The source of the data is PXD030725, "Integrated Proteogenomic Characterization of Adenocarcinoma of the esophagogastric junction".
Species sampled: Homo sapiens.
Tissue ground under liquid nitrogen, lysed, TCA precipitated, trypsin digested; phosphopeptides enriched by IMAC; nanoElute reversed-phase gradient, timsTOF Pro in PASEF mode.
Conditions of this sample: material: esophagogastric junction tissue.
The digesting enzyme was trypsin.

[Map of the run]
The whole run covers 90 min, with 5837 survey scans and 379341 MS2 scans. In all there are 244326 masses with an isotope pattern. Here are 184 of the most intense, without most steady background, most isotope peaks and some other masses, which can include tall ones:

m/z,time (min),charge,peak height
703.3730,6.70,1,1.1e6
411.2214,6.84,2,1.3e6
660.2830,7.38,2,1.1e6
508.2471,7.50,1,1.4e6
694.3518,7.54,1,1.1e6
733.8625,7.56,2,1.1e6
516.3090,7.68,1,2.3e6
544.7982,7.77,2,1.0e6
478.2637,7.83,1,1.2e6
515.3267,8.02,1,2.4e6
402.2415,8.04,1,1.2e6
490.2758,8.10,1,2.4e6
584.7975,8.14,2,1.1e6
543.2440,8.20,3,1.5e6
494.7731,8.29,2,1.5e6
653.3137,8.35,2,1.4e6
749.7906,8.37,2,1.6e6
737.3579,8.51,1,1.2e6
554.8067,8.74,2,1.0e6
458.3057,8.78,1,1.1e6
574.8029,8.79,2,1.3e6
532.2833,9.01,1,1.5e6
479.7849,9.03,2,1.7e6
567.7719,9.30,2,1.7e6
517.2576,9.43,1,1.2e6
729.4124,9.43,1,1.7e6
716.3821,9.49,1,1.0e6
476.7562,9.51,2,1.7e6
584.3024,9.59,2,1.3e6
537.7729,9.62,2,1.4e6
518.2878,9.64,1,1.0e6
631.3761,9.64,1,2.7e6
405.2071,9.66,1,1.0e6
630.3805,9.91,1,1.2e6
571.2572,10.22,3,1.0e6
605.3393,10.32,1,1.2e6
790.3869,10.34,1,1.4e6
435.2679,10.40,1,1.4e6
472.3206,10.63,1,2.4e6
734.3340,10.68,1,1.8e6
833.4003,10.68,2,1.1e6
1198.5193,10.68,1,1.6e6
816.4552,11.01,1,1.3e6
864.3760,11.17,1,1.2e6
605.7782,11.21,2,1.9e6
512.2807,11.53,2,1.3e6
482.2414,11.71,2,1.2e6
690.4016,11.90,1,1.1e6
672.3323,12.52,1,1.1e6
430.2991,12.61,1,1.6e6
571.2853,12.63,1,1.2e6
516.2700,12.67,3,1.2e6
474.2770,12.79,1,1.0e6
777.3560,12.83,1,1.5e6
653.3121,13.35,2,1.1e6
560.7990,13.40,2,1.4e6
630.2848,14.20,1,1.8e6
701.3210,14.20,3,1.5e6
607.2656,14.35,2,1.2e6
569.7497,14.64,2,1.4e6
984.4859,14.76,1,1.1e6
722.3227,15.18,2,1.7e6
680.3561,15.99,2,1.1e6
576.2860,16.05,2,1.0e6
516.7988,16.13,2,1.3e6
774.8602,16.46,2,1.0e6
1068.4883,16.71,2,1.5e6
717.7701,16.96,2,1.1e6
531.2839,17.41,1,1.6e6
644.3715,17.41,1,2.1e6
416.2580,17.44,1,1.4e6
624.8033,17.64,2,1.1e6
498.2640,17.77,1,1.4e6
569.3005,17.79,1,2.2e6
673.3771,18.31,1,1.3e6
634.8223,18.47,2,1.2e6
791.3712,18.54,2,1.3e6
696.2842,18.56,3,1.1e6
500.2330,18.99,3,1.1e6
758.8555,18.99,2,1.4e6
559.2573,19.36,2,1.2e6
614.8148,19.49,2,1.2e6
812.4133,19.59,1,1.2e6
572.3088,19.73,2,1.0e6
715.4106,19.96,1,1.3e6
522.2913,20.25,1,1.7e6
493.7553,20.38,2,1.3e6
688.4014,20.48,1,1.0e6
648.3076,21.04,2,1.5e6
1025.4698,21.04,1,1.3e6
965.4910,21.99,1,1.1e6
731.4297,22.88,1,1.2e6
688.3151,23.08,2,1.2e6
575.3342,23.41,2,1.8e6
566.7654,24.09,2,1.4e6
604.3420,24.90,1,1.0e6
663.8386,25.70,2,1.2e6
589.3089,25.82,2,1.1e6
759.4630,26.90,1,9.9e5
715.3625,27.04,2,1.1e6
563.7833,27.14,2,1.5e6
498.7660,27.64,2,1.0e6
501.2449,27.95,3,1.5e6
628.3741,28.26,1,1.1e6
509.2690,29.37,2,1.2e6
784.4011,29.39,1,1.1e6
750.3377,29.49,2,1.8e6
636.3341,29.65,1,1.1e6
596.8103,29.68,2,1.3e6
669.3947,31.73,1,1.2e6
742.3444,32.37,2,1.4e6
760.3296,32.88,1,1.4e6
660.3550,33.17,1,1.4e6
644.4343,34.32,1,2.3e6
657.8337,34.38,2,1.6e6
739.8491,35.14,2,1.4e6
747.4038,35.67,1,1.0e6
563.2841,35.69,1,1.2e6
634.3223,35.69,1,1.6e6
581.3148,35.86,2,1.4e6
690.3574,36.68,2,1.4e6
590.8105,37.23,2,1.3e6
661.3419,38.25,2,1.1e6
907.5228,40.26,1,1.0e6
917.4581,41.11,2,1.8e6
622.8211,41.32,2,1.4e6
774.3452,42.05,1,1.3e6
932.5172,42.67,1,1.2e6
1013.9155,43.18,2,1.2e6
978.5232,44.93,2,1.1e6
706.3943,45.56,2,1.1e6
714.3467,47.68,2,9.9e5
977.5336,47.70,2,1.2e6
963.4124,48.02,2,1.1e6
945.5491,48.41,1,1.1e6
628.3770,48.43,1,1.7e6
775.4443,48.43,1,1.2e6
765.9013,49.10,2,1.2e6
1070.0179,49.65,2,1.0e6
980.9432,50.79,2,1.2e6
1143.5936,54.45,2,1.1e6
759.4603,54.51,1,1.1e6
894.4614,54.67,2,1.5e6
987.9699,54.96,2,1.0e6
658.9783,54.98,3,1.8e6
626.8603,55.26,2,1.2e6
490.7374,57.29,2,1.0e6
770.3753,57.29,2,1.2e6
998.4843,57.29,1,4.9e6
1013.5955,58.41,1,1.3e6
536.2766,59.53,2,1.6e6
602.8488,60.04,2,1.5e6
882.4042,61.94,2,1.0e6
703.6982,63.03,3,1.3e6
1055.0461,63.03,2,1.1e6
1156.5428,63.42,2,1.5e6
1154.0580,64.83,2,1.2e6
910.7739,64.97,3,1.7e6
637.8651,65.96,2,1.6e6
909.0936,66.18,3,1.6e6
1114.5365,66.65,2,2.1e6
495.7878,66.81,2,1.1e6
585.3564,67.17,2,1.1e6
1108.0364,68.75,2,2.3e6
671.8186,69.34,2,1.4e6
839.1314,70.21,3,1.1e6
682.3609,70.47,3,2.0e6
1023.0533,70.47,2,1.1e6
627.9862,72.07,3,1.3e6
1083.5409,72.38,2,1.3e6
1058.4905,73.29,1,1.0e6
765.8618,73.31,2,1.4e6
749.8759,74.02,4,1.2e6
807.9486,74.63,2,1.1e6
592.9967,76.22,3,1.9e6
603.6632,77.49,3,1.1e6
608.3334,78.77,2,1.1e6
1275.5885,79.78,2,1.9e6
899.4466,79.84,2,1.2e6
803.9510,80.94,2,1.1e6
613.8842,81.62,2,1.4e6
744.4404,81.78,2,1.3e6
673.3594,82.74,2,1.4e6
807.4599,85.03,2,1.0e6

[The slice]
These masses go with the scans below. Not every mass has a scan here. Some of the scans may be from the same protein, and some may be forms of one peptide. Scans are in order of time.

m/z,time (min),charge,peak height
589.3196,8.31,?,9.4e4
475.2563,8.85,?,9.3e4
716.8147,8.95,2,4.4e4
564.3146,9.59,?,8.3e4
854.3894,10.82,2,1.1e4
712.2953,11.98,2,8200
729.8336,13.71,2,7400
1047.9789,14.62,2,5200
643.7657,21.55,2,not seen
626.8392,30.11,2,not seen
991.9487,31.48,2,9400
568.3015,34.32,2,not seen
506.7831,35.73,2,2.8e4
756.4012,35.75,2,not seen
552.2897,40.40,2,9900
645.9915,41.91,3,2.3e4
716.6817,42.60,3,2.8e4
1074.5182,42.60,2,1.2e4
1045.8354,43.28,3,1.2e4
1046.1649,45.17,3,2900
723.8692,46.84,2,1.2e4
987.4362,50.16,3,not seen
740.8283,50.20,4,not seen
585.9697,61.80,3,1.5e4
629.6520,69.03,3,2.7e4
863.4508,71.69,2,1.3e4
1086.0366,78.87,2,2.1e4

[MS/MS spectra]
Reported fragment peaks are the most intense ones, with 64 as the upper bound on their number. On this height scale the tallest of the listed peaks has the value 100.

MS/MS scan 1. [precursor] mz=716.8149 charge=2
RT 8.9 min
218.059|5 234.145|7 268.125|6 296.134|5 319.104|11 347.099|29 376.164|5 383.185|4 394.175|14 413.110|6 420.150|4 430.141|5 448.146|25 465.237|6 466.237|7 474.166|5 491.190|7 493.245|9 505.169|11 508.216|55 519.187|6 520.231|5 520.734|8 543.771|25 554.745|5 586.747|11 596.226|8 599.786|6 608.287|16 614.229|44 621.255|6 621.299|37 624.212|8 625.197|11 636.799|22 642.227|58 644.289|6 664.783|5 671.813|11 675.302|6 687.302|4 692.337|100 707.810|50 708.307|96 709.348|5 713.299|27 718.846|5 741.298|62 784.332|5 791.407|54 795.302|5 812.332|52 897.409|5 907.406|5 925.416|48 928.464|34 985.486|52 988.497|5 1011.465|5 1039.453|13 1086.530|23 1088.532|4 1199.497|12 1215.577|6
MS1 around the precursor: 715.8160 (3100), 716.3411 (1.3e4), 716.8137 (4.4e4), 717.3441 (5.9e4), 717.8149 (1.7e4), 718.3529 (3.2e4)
Suggested sequence: C(cam)GETGHVAINC(cam)SK
Match confidence: 99%
Next best: none in contention
Protein: CCHC-type zinc finger nucleic acid binding protein (CNBP, P62633)
Peak assignments:
y6+: 692.337
prec-NH3++: 708.307
b7+: 741.298
b6+: 642.227
y4+: 508.216
y7+: 791.407
b8+: 812.332
y9+: 985.486
prec-H2O++: 707.810
b9+: 925.416
a6+: 614.229
y5+: 621.299
y8+: 928.464
b3+: 347.099
a7+: 713.299
b4+: 448.146
y10++: 543.771
y10+: 1086.530
y12++: 636.799
y11++: 608.287
y3+: 394.175
b10+: 1039.453
b11+: 1199.497
b5+: 505.169
a3+: 319.104
y9++: 493.245
b6-H2O+: 624.212
y4-NH3+: 491.190
y2+: 234.145
y6-NH3+: 675.302
y11-NH3++: 599.786
y11+: 1215.577
b2+: 218.059
b10++: 520.231
a10+: 1011.465
int. TGH: 296.134
b4-H2O+: 430.141
y3-H2O+: 376.164
b9-H2O+: 907.406
a8+: 784.332
a4+: 420.150

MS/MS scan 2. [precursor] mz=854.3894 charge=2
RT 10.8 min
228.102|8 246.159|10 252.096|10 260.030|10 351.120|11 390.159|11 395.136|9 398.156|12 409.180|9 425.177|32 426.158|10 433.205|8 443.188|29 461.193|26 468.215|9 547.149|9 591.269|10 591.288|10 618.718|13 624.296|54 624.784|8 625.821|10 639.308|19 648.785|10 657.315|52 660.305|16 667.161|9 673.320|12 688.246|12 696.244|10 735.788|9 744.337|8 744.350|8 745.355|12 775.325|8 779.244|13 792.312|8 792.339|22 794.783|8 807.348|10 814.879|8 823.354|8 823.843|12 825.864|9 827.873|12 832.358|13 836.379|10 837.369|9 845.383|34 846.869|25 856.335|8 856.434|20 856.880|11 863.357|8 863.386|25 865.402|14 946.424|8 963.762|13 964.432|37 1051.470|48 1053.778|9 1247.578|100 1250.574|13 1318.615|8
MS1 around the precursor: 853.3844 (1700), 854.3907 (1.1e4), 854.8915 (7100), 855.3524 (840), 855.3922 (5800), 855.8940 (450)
Suggested sequence: SAGSSAPVSTANSTEDAR
Match confidence: 90%
Next best: none in contention
Protein: Raftlin (RFTN1, Q14699)
Peak assignments:
y12+: 1247.578
y12++: 624.296
b8+: 657.315
y10+: 1051.470
y9+: 964.432
b10+: 845.383
b6-H2O+: 443.188
b6+: 461.193
y8+: 863.386
y7+: 792.339
b8-H2O+: 639.308
y6-H2O+: 660.305
b5+: 390.159
y2+: 246.159
y5+: 591.269
b9+: 744.350
y9-H2O+: 946.424
y7-NH3+: 775.325
a6+: 433.205
y13+: 1318.615

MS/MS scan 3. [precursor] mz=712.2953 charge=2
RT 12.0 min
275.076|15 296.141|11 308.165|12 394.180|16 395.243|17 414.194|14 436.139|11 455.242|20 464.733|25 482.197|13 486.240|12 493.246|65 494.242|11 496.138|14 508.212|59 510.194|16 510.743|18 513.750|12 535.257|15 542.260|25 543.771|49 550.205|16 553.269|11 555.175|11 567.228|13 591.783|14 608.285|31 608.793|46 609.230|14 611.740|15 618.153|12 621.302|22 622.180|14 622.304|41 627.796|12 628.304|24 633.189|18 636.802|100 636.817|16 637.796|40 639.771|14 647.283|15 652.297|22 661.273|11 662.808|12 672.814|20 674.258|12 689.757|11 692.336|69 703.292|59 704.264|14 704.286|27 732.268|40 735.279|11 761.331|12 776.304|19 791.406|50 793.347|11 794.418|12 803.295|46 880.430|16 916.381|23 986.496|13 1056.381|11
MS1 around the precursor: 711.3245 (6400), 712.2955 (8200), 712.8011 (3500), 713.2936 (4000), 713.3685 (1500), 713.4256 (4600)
Relative to scan 1, this peptide measures about 9.04 Da lighter. Recurring here: scan 1's y4+, y5+, y6+, y7+, y9++, y10++, y11++ and y12++. Shifted by that mass: that scan's b5+ to 496.138, b6+ to 633.189, b7+ to 732.268, b8+ to 803.295, b9+ to 916.381.
Suggested sequence: C(triox)GETGHVAINC(cam)SK
Match confidence: 90%
Next best: none in contention
Protein: CCHC-type zinc finger nucleic acid binding protein (CNBP, P62633)
Peak assignments:
y12++: 636.802
y6+: 692.336
y9++: 493.246
y4+: 508.212
prec-H2O++: 703.292
y7+: 791.406
y10++: 543.771
b8+: 803.295
b7+: 732.268
y11++: 608.285
y8++: 464.733
b9+: 916.381
y5+: 621.302
b6+: 633.189
y3+: 394.180
y10-NH3++: 535.257
b5+: 496.138
a7+: 704.264
y12-H2O++: 627.796

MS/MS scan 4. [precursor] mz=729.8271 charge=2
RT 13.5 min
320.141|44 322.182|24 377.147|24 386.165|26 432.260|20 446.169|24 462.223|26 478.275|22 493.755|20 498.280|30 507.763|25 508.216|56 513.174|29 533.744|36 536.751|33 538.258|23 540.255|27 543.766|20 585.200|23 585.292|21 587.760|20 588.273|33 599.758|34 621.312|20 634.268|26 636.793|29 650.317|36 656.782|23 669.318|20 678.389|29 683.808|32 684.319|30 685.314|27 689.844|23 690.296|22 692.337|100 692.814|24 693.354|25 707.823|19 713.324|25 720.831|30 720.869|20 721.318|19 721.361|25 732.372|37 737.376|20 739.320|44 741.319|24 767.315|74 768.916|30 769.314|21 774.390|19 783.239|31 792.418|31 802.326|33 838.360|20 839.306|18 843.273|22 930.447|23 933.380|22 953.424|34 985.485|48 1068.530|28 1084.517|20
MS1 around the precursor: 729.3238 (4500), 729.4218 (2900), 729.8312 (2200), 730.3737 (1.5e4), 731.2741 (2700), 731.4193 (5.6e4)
Against scan 1, this peptide measures about 26.02 Da heavier. Recurring here: scan 1's y4+, y5+, y6+, y9+, y10++ and y12++. Moved by the same mass: scan 1's b7+ to 767.315, b8+ to 838.360.
Suggested sequence: (+26)-C(cam)GETGHVAINC(cam)SK
Match confidence: 80%
Next best: none in contention
Protein: CCHC-type zinc finger nucleic acid binding protein (CNBP, P62633), if the peptide is right
Peak assignments:
y6+: 692.337
b7+: 767.315
y4+: 508.216
y9+: 985.485
a7+: 739.320
prec-H2O++: 720.831
b5-H2O+: 513.174
y12++: 636.793
y10-H2O+: 1068.530
y3-NH3+: 377.147
b12++: 656.782
y10++: 543.766
y5+: 621.312
b8+: 838.360
prec-NH3++: 721.318
y7-NH3+: 774.390

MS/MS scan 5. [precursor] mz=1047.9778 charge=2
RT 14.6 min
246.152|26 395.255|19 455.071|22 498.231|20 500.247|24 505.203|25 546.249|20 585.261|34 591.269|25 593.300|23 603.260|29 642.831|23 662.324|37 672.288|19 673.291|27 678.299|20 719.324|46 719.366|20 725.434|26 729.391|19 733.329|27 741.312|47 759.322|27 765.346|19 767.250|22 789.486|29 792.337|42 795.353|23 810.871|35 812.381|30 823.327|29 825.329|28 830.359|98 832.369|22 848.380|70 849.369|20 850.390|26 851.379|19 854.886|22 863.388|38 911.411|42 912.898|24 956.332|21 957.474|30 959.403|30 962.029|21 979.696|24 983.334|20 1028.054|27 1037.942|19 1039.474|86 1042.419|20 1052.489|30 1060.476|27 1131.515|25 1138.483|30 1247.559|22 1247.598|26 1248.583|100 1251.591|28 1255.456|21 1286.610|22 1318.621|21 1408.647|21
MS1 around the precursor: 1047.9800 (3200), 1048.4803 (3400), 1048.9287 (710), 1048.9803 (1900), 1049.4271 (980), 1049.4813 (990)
Relative to scan 2, the neutral mass is about 387.18 Da heavier. Shared peaks include scan 2's y2+, y5+, y7+, y8+, y12+ and y13+. Moved by the same mass: scan 2's b6+ to 848.380 (b10+ here), b9+ to 1131.515 (b13+ here).
Suggested sequence: SSVNSAGSSAPVSTANSTEDAR
Match confidence: 99%
Next best: none in contention
Protein: Raftlin (RFTN1, Q14699)
Peak assignments:
b10-H2O+: 830.359
prec-NH3++: 1039.474
b10+: 848.380
y7+: 792.337
y19++: 911.411
y8+: 863.388
y17++: 810.871
b7-H2O+: 585.261
b7+: 603.260
b8-NH3+: 673.291
b9-H2O+: 759.322
y2+: 246.152
y12+: 1247.598
y5+: 591.269
b13+: 1131.515
b15-NH3+: 1286.610
y13+: 1318.621
y6+: 678.299
b6+: 546.249
b8-H2O+: 672.288

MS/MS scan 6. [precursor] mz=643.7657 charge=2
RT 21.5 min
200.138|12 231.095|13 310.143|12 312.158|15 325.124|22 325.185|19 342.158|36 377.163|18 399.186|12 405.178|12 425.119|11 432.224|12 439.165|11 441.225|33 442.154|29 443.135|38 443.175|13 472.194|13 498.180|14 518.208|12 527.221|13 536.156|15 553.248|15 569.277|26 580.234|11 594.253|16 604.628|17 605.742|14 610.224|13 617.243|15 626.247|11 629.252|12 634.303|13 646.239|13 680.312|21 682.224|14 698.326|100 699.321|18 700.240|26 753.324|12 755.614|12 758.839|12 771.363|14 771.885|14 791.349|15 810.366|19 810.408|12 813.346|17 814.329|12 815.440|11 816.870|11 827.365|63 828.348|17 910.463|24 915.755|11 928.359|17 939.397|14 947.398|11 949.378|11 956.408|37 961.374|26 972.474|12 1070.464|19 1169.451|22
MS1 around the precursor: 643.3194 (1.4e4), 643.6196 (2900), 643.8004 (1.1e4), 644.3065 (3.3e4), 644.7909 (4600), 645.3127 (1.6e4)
Suggested sequence: (ac)-SSNEC(cam)FKC(cam)GR
Match confidence: 45%
Next best: none in contention
Protein: CCHC-type zinc finger nucleic acid binding protein (CNBP, P62633), if the peptide is right
Peak assignments:
y6+: 827.365
b4-NH3+: 443.135
y7+: 956.408
b4-H2O+: 442.154
y8+: 1070.464
y7-NH3+: 939.397
y8-NH3++: 527.221

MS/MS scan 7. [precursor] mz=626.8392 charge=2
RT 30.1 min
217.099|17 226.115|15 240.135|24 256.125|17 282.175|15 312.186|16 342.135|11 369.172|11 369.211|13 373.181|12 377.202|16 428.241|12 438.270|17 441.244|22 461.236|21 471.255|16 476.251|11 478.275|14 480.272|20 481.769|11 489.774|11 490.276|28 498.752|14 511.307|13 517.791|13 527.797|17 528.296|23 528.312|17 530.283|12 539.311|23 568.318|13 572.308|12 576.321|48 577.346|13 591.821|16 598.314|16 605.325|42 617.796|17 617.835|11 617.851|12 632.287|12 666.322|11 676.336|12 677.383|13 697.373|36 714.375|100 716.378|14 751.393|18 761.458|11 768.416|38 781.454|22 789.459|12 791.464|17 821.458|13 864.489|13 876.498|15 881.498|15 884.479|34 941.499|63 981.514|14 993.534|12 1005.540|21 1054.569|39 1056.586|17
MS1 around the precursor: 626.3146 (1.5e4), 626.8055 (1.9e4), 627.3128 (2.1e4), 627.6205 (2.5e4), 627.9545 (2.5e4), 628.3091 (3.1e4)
Suggested sequence: TPLGGIHLSETK
Match confidence: 99%
Next best: none in contention
Protein: Disco-interacting protein 2 homolog C (DIP2C, Q9Y2E4)
Peak assignments:
y6+: 714.375
y9+: 941.499
y11++: 576.321
y10+: 1054.569
y8+: 884.479
b6+: 539.311
b10+: 1005.540
int. PLGGI: 438.270
y10++: 527.797
b3+: 312.186
y9++: 471.255
y3+: 377.202
b9+: 876.498
b4+: 369.211
prec-H2O++: 617.851
b8+: 789.459
a8+: 761.458

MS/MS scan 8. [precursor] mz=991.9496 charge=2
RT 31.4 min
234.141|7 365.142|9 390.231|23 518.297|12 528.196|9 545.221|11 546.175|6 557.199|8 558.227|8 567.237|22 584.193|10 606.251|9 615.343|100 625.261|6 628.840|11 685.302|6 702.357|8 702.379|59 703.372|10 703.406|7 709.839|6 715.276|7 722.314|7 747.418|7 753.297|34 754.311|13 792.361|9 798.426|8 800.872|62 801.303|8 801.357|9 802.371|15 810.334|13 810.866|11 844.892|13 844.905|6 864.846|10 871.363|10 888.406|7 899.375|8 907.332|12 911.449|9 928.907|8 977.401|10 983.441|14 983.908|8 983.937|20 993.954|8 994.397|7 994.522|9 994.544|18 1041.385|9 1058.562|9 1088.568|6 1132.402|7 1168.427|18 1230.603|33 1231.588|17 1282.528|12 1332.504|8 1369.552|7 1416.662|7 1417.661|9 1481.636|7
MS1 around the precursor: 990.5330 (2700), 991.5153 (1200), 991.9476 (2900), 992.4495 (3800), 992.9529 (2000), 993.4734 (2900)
Suggested sequence: (pyro)-QPSSPSGEGDGGELSPQGVSK
Match confidence: 99%
Next best: none in contention
Protein: Raftlin (RFTN1, Q14699)
Peak assignments:
y6+: 615.343
y17++: 800.872
y7+: 702.379
b8+: 753.297
y13+: 1230.603
y4+: 390.231
b6+: 567.237
prec-NH3++ isotope: 983.937
b13+: 1168.427
prec-NH3++: 983.441
b9+: 810.334
y5+: 518.297
b10-H2O+: 907.332
b4-H2O+: 365.142
y17-NH3++: 792.361
y15+ isotope: 1417.661
y11+: 1058.562
b7-H2O+: 606.251
y8-NH3+: 798.426
y15+: 1416.662
y2+: 234.141

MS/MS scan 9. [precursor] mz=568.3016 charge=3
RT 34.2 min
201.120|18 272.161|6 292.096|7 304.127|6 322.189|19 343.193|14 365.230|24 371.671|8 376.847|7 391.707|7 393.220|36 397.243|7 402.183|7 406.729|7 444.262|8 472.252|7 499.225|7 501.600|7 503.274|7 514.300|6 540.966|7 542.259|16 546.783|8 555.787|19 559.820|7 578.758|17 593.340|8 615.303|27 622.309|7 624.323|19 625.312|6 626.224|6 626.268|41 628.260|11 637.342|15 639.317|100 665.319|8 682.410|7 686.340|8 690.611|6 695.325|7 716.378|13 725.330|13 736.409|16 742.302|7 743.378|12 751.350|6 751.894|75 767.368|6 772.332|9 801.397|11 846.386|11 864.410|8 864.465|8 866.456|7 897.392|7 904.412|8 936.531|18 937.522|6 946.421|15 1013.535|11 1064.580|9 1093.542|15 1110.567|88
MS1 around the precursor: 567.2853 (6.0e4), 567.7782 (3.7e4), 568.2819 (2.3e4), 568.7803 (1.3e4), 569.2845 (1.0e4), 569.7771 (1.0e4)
Suggested sequence: SLAALHPFVQPTHER
Match confidence: 99%
Next best: none in contention
Protein: Raftlin (RFTN1, Q14699)
Peak assignments:
y5+: 639.317
y9+: 1110.567
y13++: 751.894
y10-H2O++: 615.303
int. ALH: 322.189
y9++: 555.787
y10++: 624.323
b2+: 201.120
b9+: 936.531
y4+: 542.259
y9-NH3+: 1093.542
b4+: 343.193
y12++: 716.378
y13-NH3++: 743.378
y8+: 1013.535
b10+: 1064.580
b6+: 593.340
y9-H2O++: 546.783
y13+++: 501.600
int. PFVQ: 472.252
y7+: 866.456
b3+: 272.161
y6+: 767.368

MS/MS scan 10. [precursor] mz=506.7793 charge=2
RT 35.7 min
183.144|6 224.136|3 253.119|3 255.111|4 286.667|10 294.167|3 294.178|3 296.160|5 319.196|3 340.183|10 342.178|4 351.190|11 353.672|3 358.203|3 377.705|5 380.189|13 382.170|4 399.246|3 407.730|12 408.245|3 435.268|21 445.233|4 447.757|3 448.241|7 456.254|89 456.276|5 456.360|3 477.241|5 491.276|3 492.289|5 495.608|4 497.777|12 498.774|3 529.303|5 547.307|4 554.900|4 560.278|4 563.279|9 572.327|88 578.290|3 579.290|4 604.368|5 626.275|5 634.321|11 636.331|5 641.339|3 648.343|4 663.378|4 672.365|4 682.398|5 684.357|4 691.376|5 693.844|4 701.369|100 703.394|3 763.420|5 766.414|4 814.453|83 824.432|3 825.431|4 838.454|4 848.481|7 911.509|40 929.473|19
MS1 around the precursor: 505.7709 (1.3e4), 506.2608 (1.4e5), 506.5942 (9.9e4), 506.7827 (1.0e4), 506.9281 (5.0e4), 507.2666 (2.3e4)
Suggested sequence: TPLEHIFR
Match confidence: 99%
Next best: none in contention
Protein: Raftlin (RFTN1, Q14699)
Peak assignments:
y5+: 701.369
y7++: 456.254
y4+: 572.327
y6+: 814.453
y7+: 911.509
y3+: 435.268
int. LEH: 380.189
prec-H2O++: 497.777
y6++: 407.730
y5++: 351.190
y4++: 286.667
int. PLE: 340.183
b6+: 691.376
int. PLEH: 477.241
b5-H2O+: 560.278
y5-H2O++: 342.178
a6+: 663.378
b5+: 578.290
b3-H2O+: 294.178

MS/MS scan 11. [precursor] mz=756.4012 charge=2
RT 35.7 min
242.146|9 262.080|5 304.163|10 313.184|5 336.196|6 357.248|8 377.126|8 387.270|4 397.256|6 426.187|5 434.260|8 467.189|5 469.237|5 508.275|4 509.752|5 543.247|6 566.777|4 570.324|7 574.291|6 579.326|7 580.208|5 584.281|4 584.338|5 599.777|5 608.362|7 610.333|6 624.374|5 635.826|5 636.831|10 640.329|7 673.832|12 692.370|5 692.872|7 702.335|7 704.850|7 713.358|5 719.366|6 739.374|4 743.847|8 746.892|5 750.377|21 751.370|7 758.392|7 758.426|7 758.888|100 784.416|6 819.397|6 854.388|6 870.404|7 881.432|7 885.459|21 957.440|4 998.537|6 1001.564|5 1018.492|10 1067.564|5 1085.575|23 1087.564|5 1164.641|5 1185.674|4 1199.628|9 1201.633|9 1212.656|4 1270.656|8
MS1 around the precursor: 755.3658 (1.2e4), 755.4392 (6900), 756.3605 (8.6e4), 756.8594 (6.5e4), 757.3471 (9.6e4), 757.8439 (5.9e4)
Suggested sequence: GAIANSLTC(cam)VQLHK
Match confidence: 99%
Next best: none in contention
Protein: Disco-interacting protein 2 homolog C (DIP2C, Q9Y2E4)
Peak assignments:
y9+: 1085.575
y7+: 885.459
y10+: 1199.628
b3+: 242.146
y11+: 1270.656
y12++ isotope: 692.872
b9-H2O+: 870.404
y8+: 998.537
y6+: 784.416
y13-NH3++: 719.366
y3+: 397.256
y5+: 624.374
b4+: 313.184
y12++: 692.370
y9-H2O+: 1067.564
y11++: 635.826

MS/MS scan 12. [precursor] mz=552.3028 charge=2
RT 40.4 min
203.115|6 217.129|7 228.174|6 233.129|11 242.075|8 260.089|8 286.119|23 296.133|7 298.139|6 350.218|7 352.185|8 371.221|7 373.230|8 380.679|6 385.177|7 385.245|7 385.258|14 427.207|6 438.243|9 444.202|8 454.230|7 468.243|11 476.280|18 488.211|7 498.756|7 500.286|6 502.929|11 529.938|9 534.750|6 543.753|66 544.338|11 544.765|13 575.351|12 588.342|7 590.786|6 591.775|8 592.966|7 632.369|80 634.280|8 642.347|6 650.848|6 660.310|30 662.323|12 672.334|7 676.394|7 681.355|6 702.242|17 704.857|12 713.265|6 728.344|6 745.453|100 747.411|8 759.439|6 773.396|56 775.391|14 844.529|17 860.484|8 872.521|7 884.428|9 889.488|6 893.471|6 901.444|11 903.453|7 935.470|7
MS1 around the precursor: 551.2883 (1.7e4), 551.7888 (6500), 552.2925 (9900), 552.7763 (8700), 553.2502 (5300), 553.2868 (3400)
Suggested sequence: DGSVLGVTVTR
Match confidence: 99%
Next best: none in contention
Protein: Disco-interacting protein 2 homolog C (DIP2C, Q9Y2E4)
Peak assignments:
y7+: 745.453
y6+: 632.369
y4+: 476.280
y8+: 844.529
y5+: 575.351
b3-H2O+: 242.075
y7++: 373.230
b3+: 260.089
b5-H2O+: 454.230

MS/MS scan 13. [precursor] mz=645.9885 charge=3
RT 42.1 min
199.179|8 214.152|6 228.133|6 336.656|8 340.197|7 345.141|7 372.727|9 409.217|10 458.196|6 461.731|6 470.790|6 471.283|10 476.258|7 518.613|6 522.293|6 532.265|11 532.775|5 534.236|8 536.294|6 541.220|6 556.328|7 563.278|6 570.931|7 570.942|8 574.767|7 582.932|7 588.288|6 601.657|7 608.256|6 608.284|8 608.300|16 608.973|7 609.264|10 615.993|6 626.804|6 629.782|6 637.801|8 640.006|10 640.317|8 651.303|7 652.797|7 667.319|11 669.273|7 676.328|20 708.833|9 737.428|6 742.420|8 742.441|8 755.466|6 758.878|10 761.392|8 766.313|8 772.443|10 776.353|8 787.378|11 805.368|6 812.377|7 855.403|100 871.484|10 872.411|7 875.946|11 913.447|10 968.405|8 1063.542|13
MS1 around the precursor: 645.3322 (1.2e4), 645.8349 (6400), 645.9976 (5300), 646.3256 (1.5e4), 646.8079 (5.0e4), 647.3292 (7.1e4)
Suggested sequence: IISAHIHPVC(cam)SLC(cam)WSR
Match confidence: 90%
Next best: none in contention
Protein: Retinoblastoma-binding protein 5 (RBBP5, Q15291)
Peak assignments:
y14++: 855.403
y15+++: 608.300
int. ISAH: 409.217
b7+: 772.443
y7+: 968.405
y8++: 534.236
prec-NH3+++: 640.317
a2+: 199.179
b15-H2O++: 872.411
y10++: 651.303
y4+: 608.256

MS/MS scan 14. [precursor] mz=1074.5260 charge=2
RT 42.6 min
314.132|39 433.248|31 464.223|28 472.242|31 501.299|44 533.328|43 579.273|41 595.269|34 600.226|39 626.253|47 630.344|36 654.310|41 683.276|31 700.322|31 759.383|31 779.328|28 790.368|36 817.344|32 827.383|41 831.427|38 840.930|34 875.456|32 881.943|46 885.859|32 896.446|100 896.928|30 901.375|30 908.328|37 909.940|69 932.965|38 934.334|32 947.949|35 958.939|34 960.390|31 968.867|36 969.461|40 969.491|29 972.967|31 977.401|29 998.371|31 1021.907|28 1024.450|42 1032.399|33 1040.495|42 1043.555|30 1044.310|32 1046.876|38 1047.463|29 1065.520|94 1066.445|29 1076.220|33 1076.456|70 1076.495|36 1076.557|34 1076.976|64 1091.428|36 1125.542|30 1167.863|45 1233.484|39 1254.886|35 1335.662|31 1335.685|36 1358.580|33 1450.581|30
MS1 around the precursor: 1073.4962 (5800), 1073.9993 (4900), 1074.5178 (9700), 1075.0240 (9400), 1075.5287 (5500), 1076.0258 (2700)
Suggested sequence: TLDGPESNPLEVHEEPLSGK
Match confidence: 90%
Next best: none in contention
Protein: Raftlin (RFTN1, Q14699)
Peak assignments:
y8+: 896.446
prec-H2O++: 1065.520
y17++: 909.940
y5+: 501.299
int. PES: 314.132
y6+: 630.344
b6-H2O+: 595.269
y18-NH3++: 958.939
b7+: 700.322
y7+: 759.383
b18++: 972.967

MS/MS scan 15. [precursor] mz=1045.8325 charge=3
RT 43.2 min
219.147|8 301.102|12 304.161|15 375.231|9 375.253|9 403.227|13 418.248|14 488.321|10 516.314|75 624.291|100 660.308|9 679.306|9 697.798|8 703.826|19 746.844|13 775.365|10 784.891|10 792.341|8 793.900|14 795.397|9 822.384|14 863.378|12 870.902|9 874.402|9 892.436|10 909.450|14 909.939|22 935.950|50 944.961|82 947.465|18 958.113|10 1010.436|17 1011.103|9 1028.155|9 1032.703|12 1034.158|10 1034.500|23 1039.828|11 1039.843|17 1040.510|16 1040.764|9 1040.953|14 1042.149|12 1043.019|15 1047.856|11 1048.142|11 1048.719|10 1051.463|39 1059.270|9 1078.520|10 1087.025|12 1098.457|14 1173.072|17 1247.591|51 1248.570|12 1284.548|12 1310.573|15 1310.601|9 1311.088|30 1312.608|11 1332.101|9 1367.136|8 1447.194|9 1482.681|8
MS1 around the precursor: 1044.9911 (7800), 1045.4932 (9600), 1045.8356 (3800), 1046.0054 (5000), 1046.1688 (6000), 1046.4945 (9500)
Compared with scan 5, the neutral mass is about 1040.53 Da heavier. Recurring here: that scan's y7+, y8+ and y12+.
Suggested sequence: FVGVIPQYHSSVNSAGSSAPVSTANSTEDAR
Match confidence: 90%
Next best: none in contention
Protein: Raftlin (RFTN1, Q14699)
Peak assignments:
y12++: 624.291
b19++: 944.961
b5+: 516.314
y12+: 1247.591
b19-H2O++: 935.950
y10+: 1051.463
b21-NH3++: 1034.500
b21++: 1043.019
b3+: 304.161
b15++: 793.900
b18++: 909.450
y15++: 746.844
b4+: 403.227
y8+: 863.378
prec-H2O+++: 1039.828
a5+: 488.321
b15-H2O++: 784.891
y16++: 775.365
y26++: 1310.601
y27++: 1367.136
y7+: 792.341
a2+: 219.147

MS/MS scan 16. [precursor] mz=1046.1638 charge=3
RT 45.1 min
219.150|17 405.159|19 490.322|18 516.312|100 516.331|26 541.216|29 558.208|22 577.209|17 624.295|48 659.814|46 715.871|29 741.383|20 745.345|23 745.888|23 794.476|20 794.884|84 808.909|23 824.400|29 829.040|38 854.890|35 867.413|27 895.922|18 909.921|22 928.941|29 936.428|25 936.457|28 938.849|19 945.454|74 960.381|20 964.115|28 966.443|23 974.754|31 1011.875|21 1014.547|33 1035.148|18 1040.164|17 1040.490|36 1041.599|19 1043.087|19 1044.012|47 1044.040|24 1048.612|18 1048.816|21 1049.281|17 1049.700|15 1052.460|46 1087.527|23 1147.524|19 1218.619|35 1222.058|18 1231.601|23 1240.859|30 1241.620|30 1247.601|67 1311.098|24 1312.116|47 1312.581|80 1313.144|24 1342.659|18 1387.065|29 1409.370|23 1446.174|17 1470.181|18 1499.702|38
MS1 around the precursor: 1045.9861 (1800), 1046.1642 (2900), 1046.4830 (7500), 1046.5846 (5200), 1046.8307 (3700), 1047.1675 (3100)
Suggested sequence: no confident match

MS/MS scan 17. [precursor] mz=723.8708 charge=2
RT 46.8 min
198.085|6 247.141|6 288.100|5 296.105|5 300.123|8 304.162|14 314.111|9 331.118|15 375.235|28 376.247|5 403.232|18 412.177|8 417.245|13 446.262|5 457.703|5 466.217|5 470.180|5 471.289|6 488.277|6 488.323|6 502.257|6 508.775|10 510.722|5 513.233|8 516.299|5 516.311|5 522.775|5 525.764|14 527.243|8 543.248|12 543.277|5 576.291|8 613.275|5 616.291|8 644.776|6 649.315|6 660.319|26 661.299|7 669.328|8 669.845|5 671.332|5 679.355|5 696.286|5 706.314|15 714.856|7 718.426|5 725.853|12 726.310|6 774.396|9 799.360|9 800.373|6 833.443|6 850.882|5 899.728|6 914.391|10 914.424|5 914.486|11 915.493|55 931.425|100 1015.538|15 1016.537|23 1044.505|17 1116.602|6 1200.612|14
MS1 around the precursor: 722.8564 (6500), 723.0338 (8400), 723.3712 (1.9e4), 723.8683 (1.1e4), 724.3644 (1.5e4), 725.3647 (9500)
Relative to scan 15, this peptide measures about 1688.75 Da lighter. The peaks in common include that scan's b3+, b4+ and b5+. Shifted by that mass, divided by the ion's charge: scan 15's y26++ to 466.217 (y8++ here).
Suggested sequence: FVGVIPQYHSSVN
Match confidence: 99%
Next best: none in contention
Protein: Raftlin (RFTN1, Q14699)
Peak assignments:
y8+: 931.425
a4+: 375.235
b4+: 403.232
y9+: 1044.505
y6+: 706.314
b3+: 304.162
y11+: 1200.612
y5+: 543.248
y8-NH3+: 914.391
prec-H2O++: 714.856
b2+: 247.141
a5+: 488.323
b5+: 516.311
y8++: 466.217
y8-NH3++: 457.703

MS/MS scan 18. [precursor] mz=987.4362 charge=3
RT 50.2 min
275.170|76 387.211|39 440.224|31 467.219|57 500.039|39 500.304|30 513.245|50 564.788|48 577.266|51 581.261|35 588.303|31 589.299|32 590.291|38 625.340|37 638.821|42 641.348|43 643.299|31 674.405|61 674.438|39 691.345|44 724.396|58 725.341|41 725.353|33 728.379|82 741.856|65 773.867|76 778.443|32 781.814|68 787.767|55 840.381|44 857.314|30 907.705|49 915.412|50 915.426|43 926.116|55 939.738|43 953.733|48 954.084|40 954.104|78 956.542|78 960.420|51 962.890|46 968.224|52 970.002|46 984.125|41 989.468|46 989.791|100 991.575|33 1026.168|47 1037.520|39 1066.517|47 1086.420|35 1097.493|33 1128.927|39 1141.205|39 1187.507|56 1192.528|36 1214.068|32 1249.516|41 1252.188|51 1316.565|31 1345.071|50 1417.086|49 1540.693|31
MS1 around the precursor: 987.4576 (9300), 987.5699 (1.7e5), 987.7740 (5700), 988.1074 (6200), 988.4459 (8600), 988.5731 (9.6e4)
Suggested sequence: TDLHNEGYILELDC(cam)C(cam)SSLDHPTDQK
Match confidence: 90%
Next best: none in contention
Protein: Raftlin (RFTN1, Q14699)
Peak assignments:
y2+: 275.170
y13++: 781.814
b4+: 467.219
y23+++: 915.412
b9-H2O++: 513.245
b12-NH3++: 691.345
y7+: 840.381
b5+: 581.261
y18++: 1097.493
y6+: 725.353
b11++: 643.299
y5+: 588.303

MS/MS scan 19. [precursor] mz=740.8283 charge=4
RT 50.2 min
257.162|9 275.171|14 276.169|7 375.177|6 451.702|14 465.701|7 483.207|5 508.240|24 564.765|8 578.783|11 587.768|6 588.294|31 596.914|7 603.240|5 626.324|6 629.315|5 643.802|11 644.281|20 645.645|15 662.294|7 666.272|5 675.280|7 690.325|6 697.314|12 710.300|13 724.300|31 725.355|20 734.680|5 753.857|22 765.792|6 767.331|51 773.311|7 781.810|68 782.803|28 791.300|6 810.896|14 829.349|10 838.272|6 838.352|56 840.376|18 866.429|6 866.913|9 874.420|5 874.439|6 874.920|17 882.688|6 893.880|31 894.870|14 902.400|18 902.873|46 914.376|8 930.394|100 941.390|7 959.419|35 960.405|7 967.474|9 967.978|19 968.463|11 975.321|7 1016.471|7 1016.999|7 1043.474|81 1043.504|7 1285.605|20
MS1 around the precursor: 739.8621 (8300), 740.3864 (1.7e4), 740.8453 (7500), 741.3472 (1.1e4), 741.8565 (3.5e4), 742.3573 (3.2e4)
The same neutral mass as scan 18, in a different charge state and at about the same time. Shared peaks include scan 18's y2+, y5+, y6+, y7+ and y13++.
Suggested sequence: TDLHNEGYILELDC(cam)C(cam)SSLDHPTDQK
Match confidence: 99%
Next best: none in contention
Protein: Raftlin (RFTN1, Q14699)
Peak assignments:
b8+: 930.394
b9+: 1043.474
y13++: 781.810
y14++: 838.352
b7+: 767.331
y15++: 902.873
y16++: 959.419
y5+: 588.294
y12++: 724.300
y15-H2O++: 893.880
y6+: 725.355
y11++: 644.281
b11+: 1285.605
a8+: 902.400
y7+: 840.376
y2+: 275.171
b6+: 710.300
b10++: 578.783
y14-H2O++: 829.349
y2-H2O+: 257.162
y13-NH3++: 773.311
b8++: 465.701
y12+++: 483.207

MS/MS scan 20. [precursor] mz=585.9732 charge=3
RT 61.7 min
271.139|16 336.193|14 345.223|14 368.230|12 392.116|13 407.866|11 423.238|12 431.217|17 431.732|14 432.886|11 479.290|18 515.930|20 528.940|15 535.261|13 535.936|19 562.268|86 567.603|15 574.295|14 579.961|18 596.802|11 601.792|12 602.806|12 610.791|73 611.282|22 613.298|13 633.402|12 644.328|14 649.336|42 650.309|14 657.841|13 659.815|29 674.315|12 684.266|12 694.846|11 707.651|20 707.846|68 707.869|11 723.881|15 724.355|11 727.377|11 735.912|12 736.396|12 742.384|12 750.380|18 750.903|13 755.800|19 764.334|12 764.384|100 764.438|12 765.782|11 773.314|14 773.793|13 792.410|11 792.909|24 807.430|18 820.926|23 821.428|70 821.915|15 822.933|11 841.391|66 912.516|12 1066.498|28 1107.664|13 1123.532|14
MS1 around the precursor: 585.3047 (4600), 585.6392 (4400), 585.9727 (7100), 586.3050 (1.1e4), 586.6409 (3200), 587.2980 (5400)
Suggested sequence: DHSHGPPLPQGPPPLLP
Match confidence: 90%
Next best: none in contention
Protein: Histidine-rich glycoprotein (HRG, P04196)
Peak assignments:
b15++: 764.384
b11++: 562.268
b12++: 610.791
b14++: 707.846
b8+: 841.391
b10+: 1066.498
b16++: 820.926
b11+: 1123.532
int. PQGPPP: 574.295
b13-H2O++: 650.309
y6+: 633.402
b12-H2O++: 601.792

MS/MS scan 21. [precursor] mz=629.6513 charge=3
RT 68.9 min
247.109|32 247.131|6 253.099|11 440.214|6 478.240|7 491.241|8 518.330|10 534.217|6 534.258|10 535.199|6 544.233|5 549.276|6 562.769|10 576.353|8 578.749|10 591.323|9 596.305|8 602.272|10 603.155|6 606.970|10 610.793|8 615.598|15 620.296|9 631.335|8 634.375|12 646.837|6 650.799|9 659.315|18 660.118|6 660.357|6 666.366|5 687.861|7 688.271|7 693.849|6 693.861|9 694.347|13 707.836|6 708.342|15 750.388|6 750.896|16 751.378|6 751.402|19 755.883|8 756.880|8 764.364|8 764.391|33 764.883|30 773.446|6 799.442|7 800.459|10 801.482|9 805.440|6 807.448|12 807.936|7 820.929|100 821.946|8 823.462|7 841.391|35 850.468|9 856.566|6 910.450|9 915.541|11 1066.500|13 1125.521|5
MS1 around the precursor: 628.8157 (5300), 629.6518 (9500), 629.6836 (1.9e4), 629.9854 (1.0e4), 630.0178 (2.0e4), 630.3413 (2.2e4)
Compared with scan 20, this peptide measures about 131.03 Da heavier. Shared peaks include that scan's b8+, b10+, b12++, b14++, b15++ and b16++.
Suggested sequence: DHSHGPPLPQGPPPLLPM
Match confidence: 90%
Next best: none in contention
Protein: Histidine-rich glycoprotein (HRG, P04196)
Peak assignments:
b16++: 820.929
b8+: 841.391
b15++: 764.391
y2+: 247.109
b13++: 659.315
b10+: 1066.500
int. PPPLL: 518.330
b12-NH3++: 602.272
b13-NH3++: 650.799
b12++: 610.793
b15-NH3++: 755.883
b14++: 707.836

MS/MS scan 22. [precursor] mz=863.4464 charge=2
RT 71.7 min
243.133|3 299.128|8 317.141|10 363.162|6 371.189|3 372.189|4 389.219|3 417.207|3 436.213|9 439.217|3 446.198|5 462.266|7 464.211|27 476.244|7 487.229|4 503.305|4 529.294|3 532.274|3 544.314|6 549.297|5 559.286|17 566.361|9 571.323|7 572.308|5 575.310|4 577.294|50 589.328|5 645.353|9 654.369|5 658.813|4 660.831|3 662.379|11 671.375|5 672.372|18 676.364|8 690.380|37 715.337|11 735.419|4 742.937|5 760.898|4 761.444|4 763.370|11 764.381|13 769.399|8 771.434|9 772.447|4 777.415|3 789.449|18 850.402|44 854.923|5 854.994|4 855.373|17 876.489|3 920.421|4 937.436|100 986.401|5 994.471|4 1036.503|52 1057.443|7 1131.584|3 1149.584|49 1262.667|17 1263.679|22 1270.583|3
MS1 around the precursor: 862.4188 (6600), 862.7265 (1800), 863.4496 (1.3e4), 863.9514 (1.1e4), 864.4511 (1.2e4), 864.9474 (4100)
Suggested sequence: TSQFLLVSSWDTSVR
Match confidence: 99%
Next best: none in contention
Protein: Mitotic checkpoint protein BUB3 (BUB3, O43684)
Peak assignments:
y8+: 937.436
y9+: 1036.503
b5+: 577.294
b10+: 1149.584
y7+: 850.402
b6+: 690.380
b4+: 464.211
y11+ isotope: 1263.679
b6-H2O+: 672.372
b7+: 789.449
b5-H2O+: 559.286
y11+: 1262.667
y6+: 763.370
b3+: 317.141
b7-H2O+: 771.434
y13++: 769.399
y4+: 462.266
int. SQF: 363.162
a5+: 549.297
b4-H2O+: 446.198
prec-NH3++: 854.923
y13-NH3++: 760.898
int. QFL: 389.219
b10-H2O+: 1131.584
b8+: 876.489

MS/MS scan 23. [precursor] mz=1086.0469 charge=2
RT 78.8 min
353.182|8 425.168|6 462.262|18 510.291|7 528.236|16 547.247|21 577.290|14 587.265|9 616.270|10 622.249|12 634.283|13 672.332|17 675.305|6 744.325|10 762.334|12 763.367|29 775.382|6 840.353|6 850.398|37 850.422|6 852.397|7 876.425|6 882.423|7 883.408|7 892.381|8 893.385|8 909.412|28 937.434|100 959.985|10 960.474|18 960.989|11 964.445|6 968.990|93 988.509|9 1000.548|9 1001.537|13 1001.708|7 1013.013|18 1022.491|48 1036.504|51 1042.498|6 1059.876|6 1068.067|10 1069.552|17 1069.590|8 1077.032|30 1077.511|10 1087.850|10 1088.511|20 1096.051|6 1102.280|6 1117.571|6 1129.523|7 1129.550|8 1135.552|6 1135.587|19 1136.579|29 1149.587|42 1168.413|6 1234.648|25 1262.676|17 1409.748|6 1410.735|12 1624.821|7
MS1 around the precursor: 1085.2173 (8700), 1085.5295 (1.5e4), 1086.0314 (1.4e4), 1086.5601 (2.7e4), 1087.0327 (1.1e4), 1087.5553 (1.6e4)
Relative to scan 22, this peptide measures about 445.20 Da heavier. The peaks in common include scan 22's y4+, y6+, y7+, y8+, y9+ and y11+. Moved by the same mass: that scan's b3+ to 762.334 (b7+ here), b4+ to 909.412 (b8+ here), b5+ to 1022.491 (b9+ here), b6+ to 1135.587 (b10+ here), b7+ to 1234.648 (b11+ here).
Suggested sequence: FSPNTSQFLLVSSWDTSVR
Match confidence: 99%
Next best: none in contention
Protein: Mitotic checkpoint protein BUB3 (BUB3, O43684)
Peak assignments:
y8+: 937.434
y17++: 968.990
y9+: 1036.504
b9+: 1022.491
y10+: 1149.587
y7+: 850.398
prec-H2O++: 1077.032
y6+: 763.367
b8+: 909.412
b11+: 1234.648
b5+: 547.247
b10+: 1135.587
y4+: 462.262
y17-NH3++: 960.474
y11+: 1262.676
int. PNTSQ: 528.236
y5+: 577.290
b6+: 634.283
b7+: 762.334
prec-NH3++: 1077.511
y17-H2O++: 959.985
b7-H2O+: 744.325
b6-H2O+: 616.270
b8-NH3+: 892.381
b8-NH3+ isotope: 893.385
y14+: 1624.821
b10-H2O+: 1117.571
y12+: 1409.748
int. PNTSQF: 675.305

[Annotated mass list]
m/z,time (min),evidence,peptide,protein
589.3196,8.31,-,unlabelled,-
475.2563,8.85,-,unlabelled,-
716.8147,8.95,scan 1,C(cam)GETGHVAINC(cam)SK,CNBP
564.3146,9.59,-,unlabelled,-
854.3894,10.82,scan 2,SAGSSAPVSTANSTEDAR,RFTN1
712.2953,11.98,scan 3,C(triox)GETGHVAINC(cam)SK,CNBP
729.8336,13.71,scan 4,(+26)-C(cam)GETGHVAINC(cam)SK (uncertain),"CNBP, if the peptide is right"
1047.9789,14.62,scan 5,SSVNSAGSSAPVSTANSTEDAR,RFTN1
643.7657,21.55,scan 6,(ac)-SSNEC(cam)FKC(cam)GR (only a guess),"CNBP, if the peptide is right"
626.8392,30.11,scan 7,TPLGGIHLSETK,DIP2C
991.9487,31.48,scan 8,(pyro)-QPSSPSGEGDGGELSPQGVSK,RFTN1
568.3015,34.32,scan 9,SLAALHPFVQPTHER,RFTN1
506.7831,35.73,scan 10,TPLEHIFR,RFTN1
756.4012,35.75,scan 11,GAIANSLTC(cam)VQLHK,DIP2C
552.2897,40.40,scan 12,DGSVLGVTVTR,DIP2C
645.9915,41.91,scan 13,IISAHIHPVC(cam)SLC(cam)WSR,RBBP5
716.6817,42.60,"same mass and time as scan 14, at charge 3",TLDGPESNPLEVHEEPLSGK,RFTN1
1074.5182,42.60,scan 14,TLDGPESNPLEVHEEPLSGK,RFTN1
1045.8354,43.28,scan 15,FVGVIPQYHSSVNSAGSSAPVSTANSTEDAR,RFTN1
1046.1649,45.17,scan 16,unlabelled,-
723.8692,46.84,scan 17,FVGVIPQYHSSVN,RFTN1
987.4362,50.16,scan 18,TDLHNEGYILELDC(cam)C(cam)SSLDHPTDQK,RFTN1
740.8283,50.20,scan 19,TDLHNEGYILELDC(cam)C(cam)SSLDHPTDQK,RFTN1
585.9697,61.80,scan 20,DHSHGPPLPQGPPPLLP,HRG
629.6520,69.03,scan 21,DHSHGPPLPQGPPPLLPM,HRG
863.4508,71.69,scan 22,TSQFLLVSSWDTSVR,BUB3
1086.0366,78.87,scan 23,FSPNTSQFLLVSSWDTSVR,BUB3

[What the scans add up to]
- Scans 2, 5, 8, 9, 10, 14, 15, 17, 18 and 19: 9 peptides of Raftlin (RFTN1, Q14699). These scans cover residues 78-92, 95-102, 115-139, 158-188 and 236-276 of its 578 residues.
- Scans 7, 11 and 12: 3 peptides of Disco-interacting protein 2 homolog C (DIP2C, Q9Y2E4). These scans cover residues 504-514, 888-899 and 996-1009 of its 1556 residues.
- Scans 20 and 21: 2 peptides of Histidine-rich glycoprotein (HRG, P04196). These scans cover residues 305-322 of its 525 residues.
- Scans 22 and 23: 2 peptides of Mitotic checkpoint protein BUB3 (BUB3, O43684). These scans cover residues 22-40 of its 328 residues.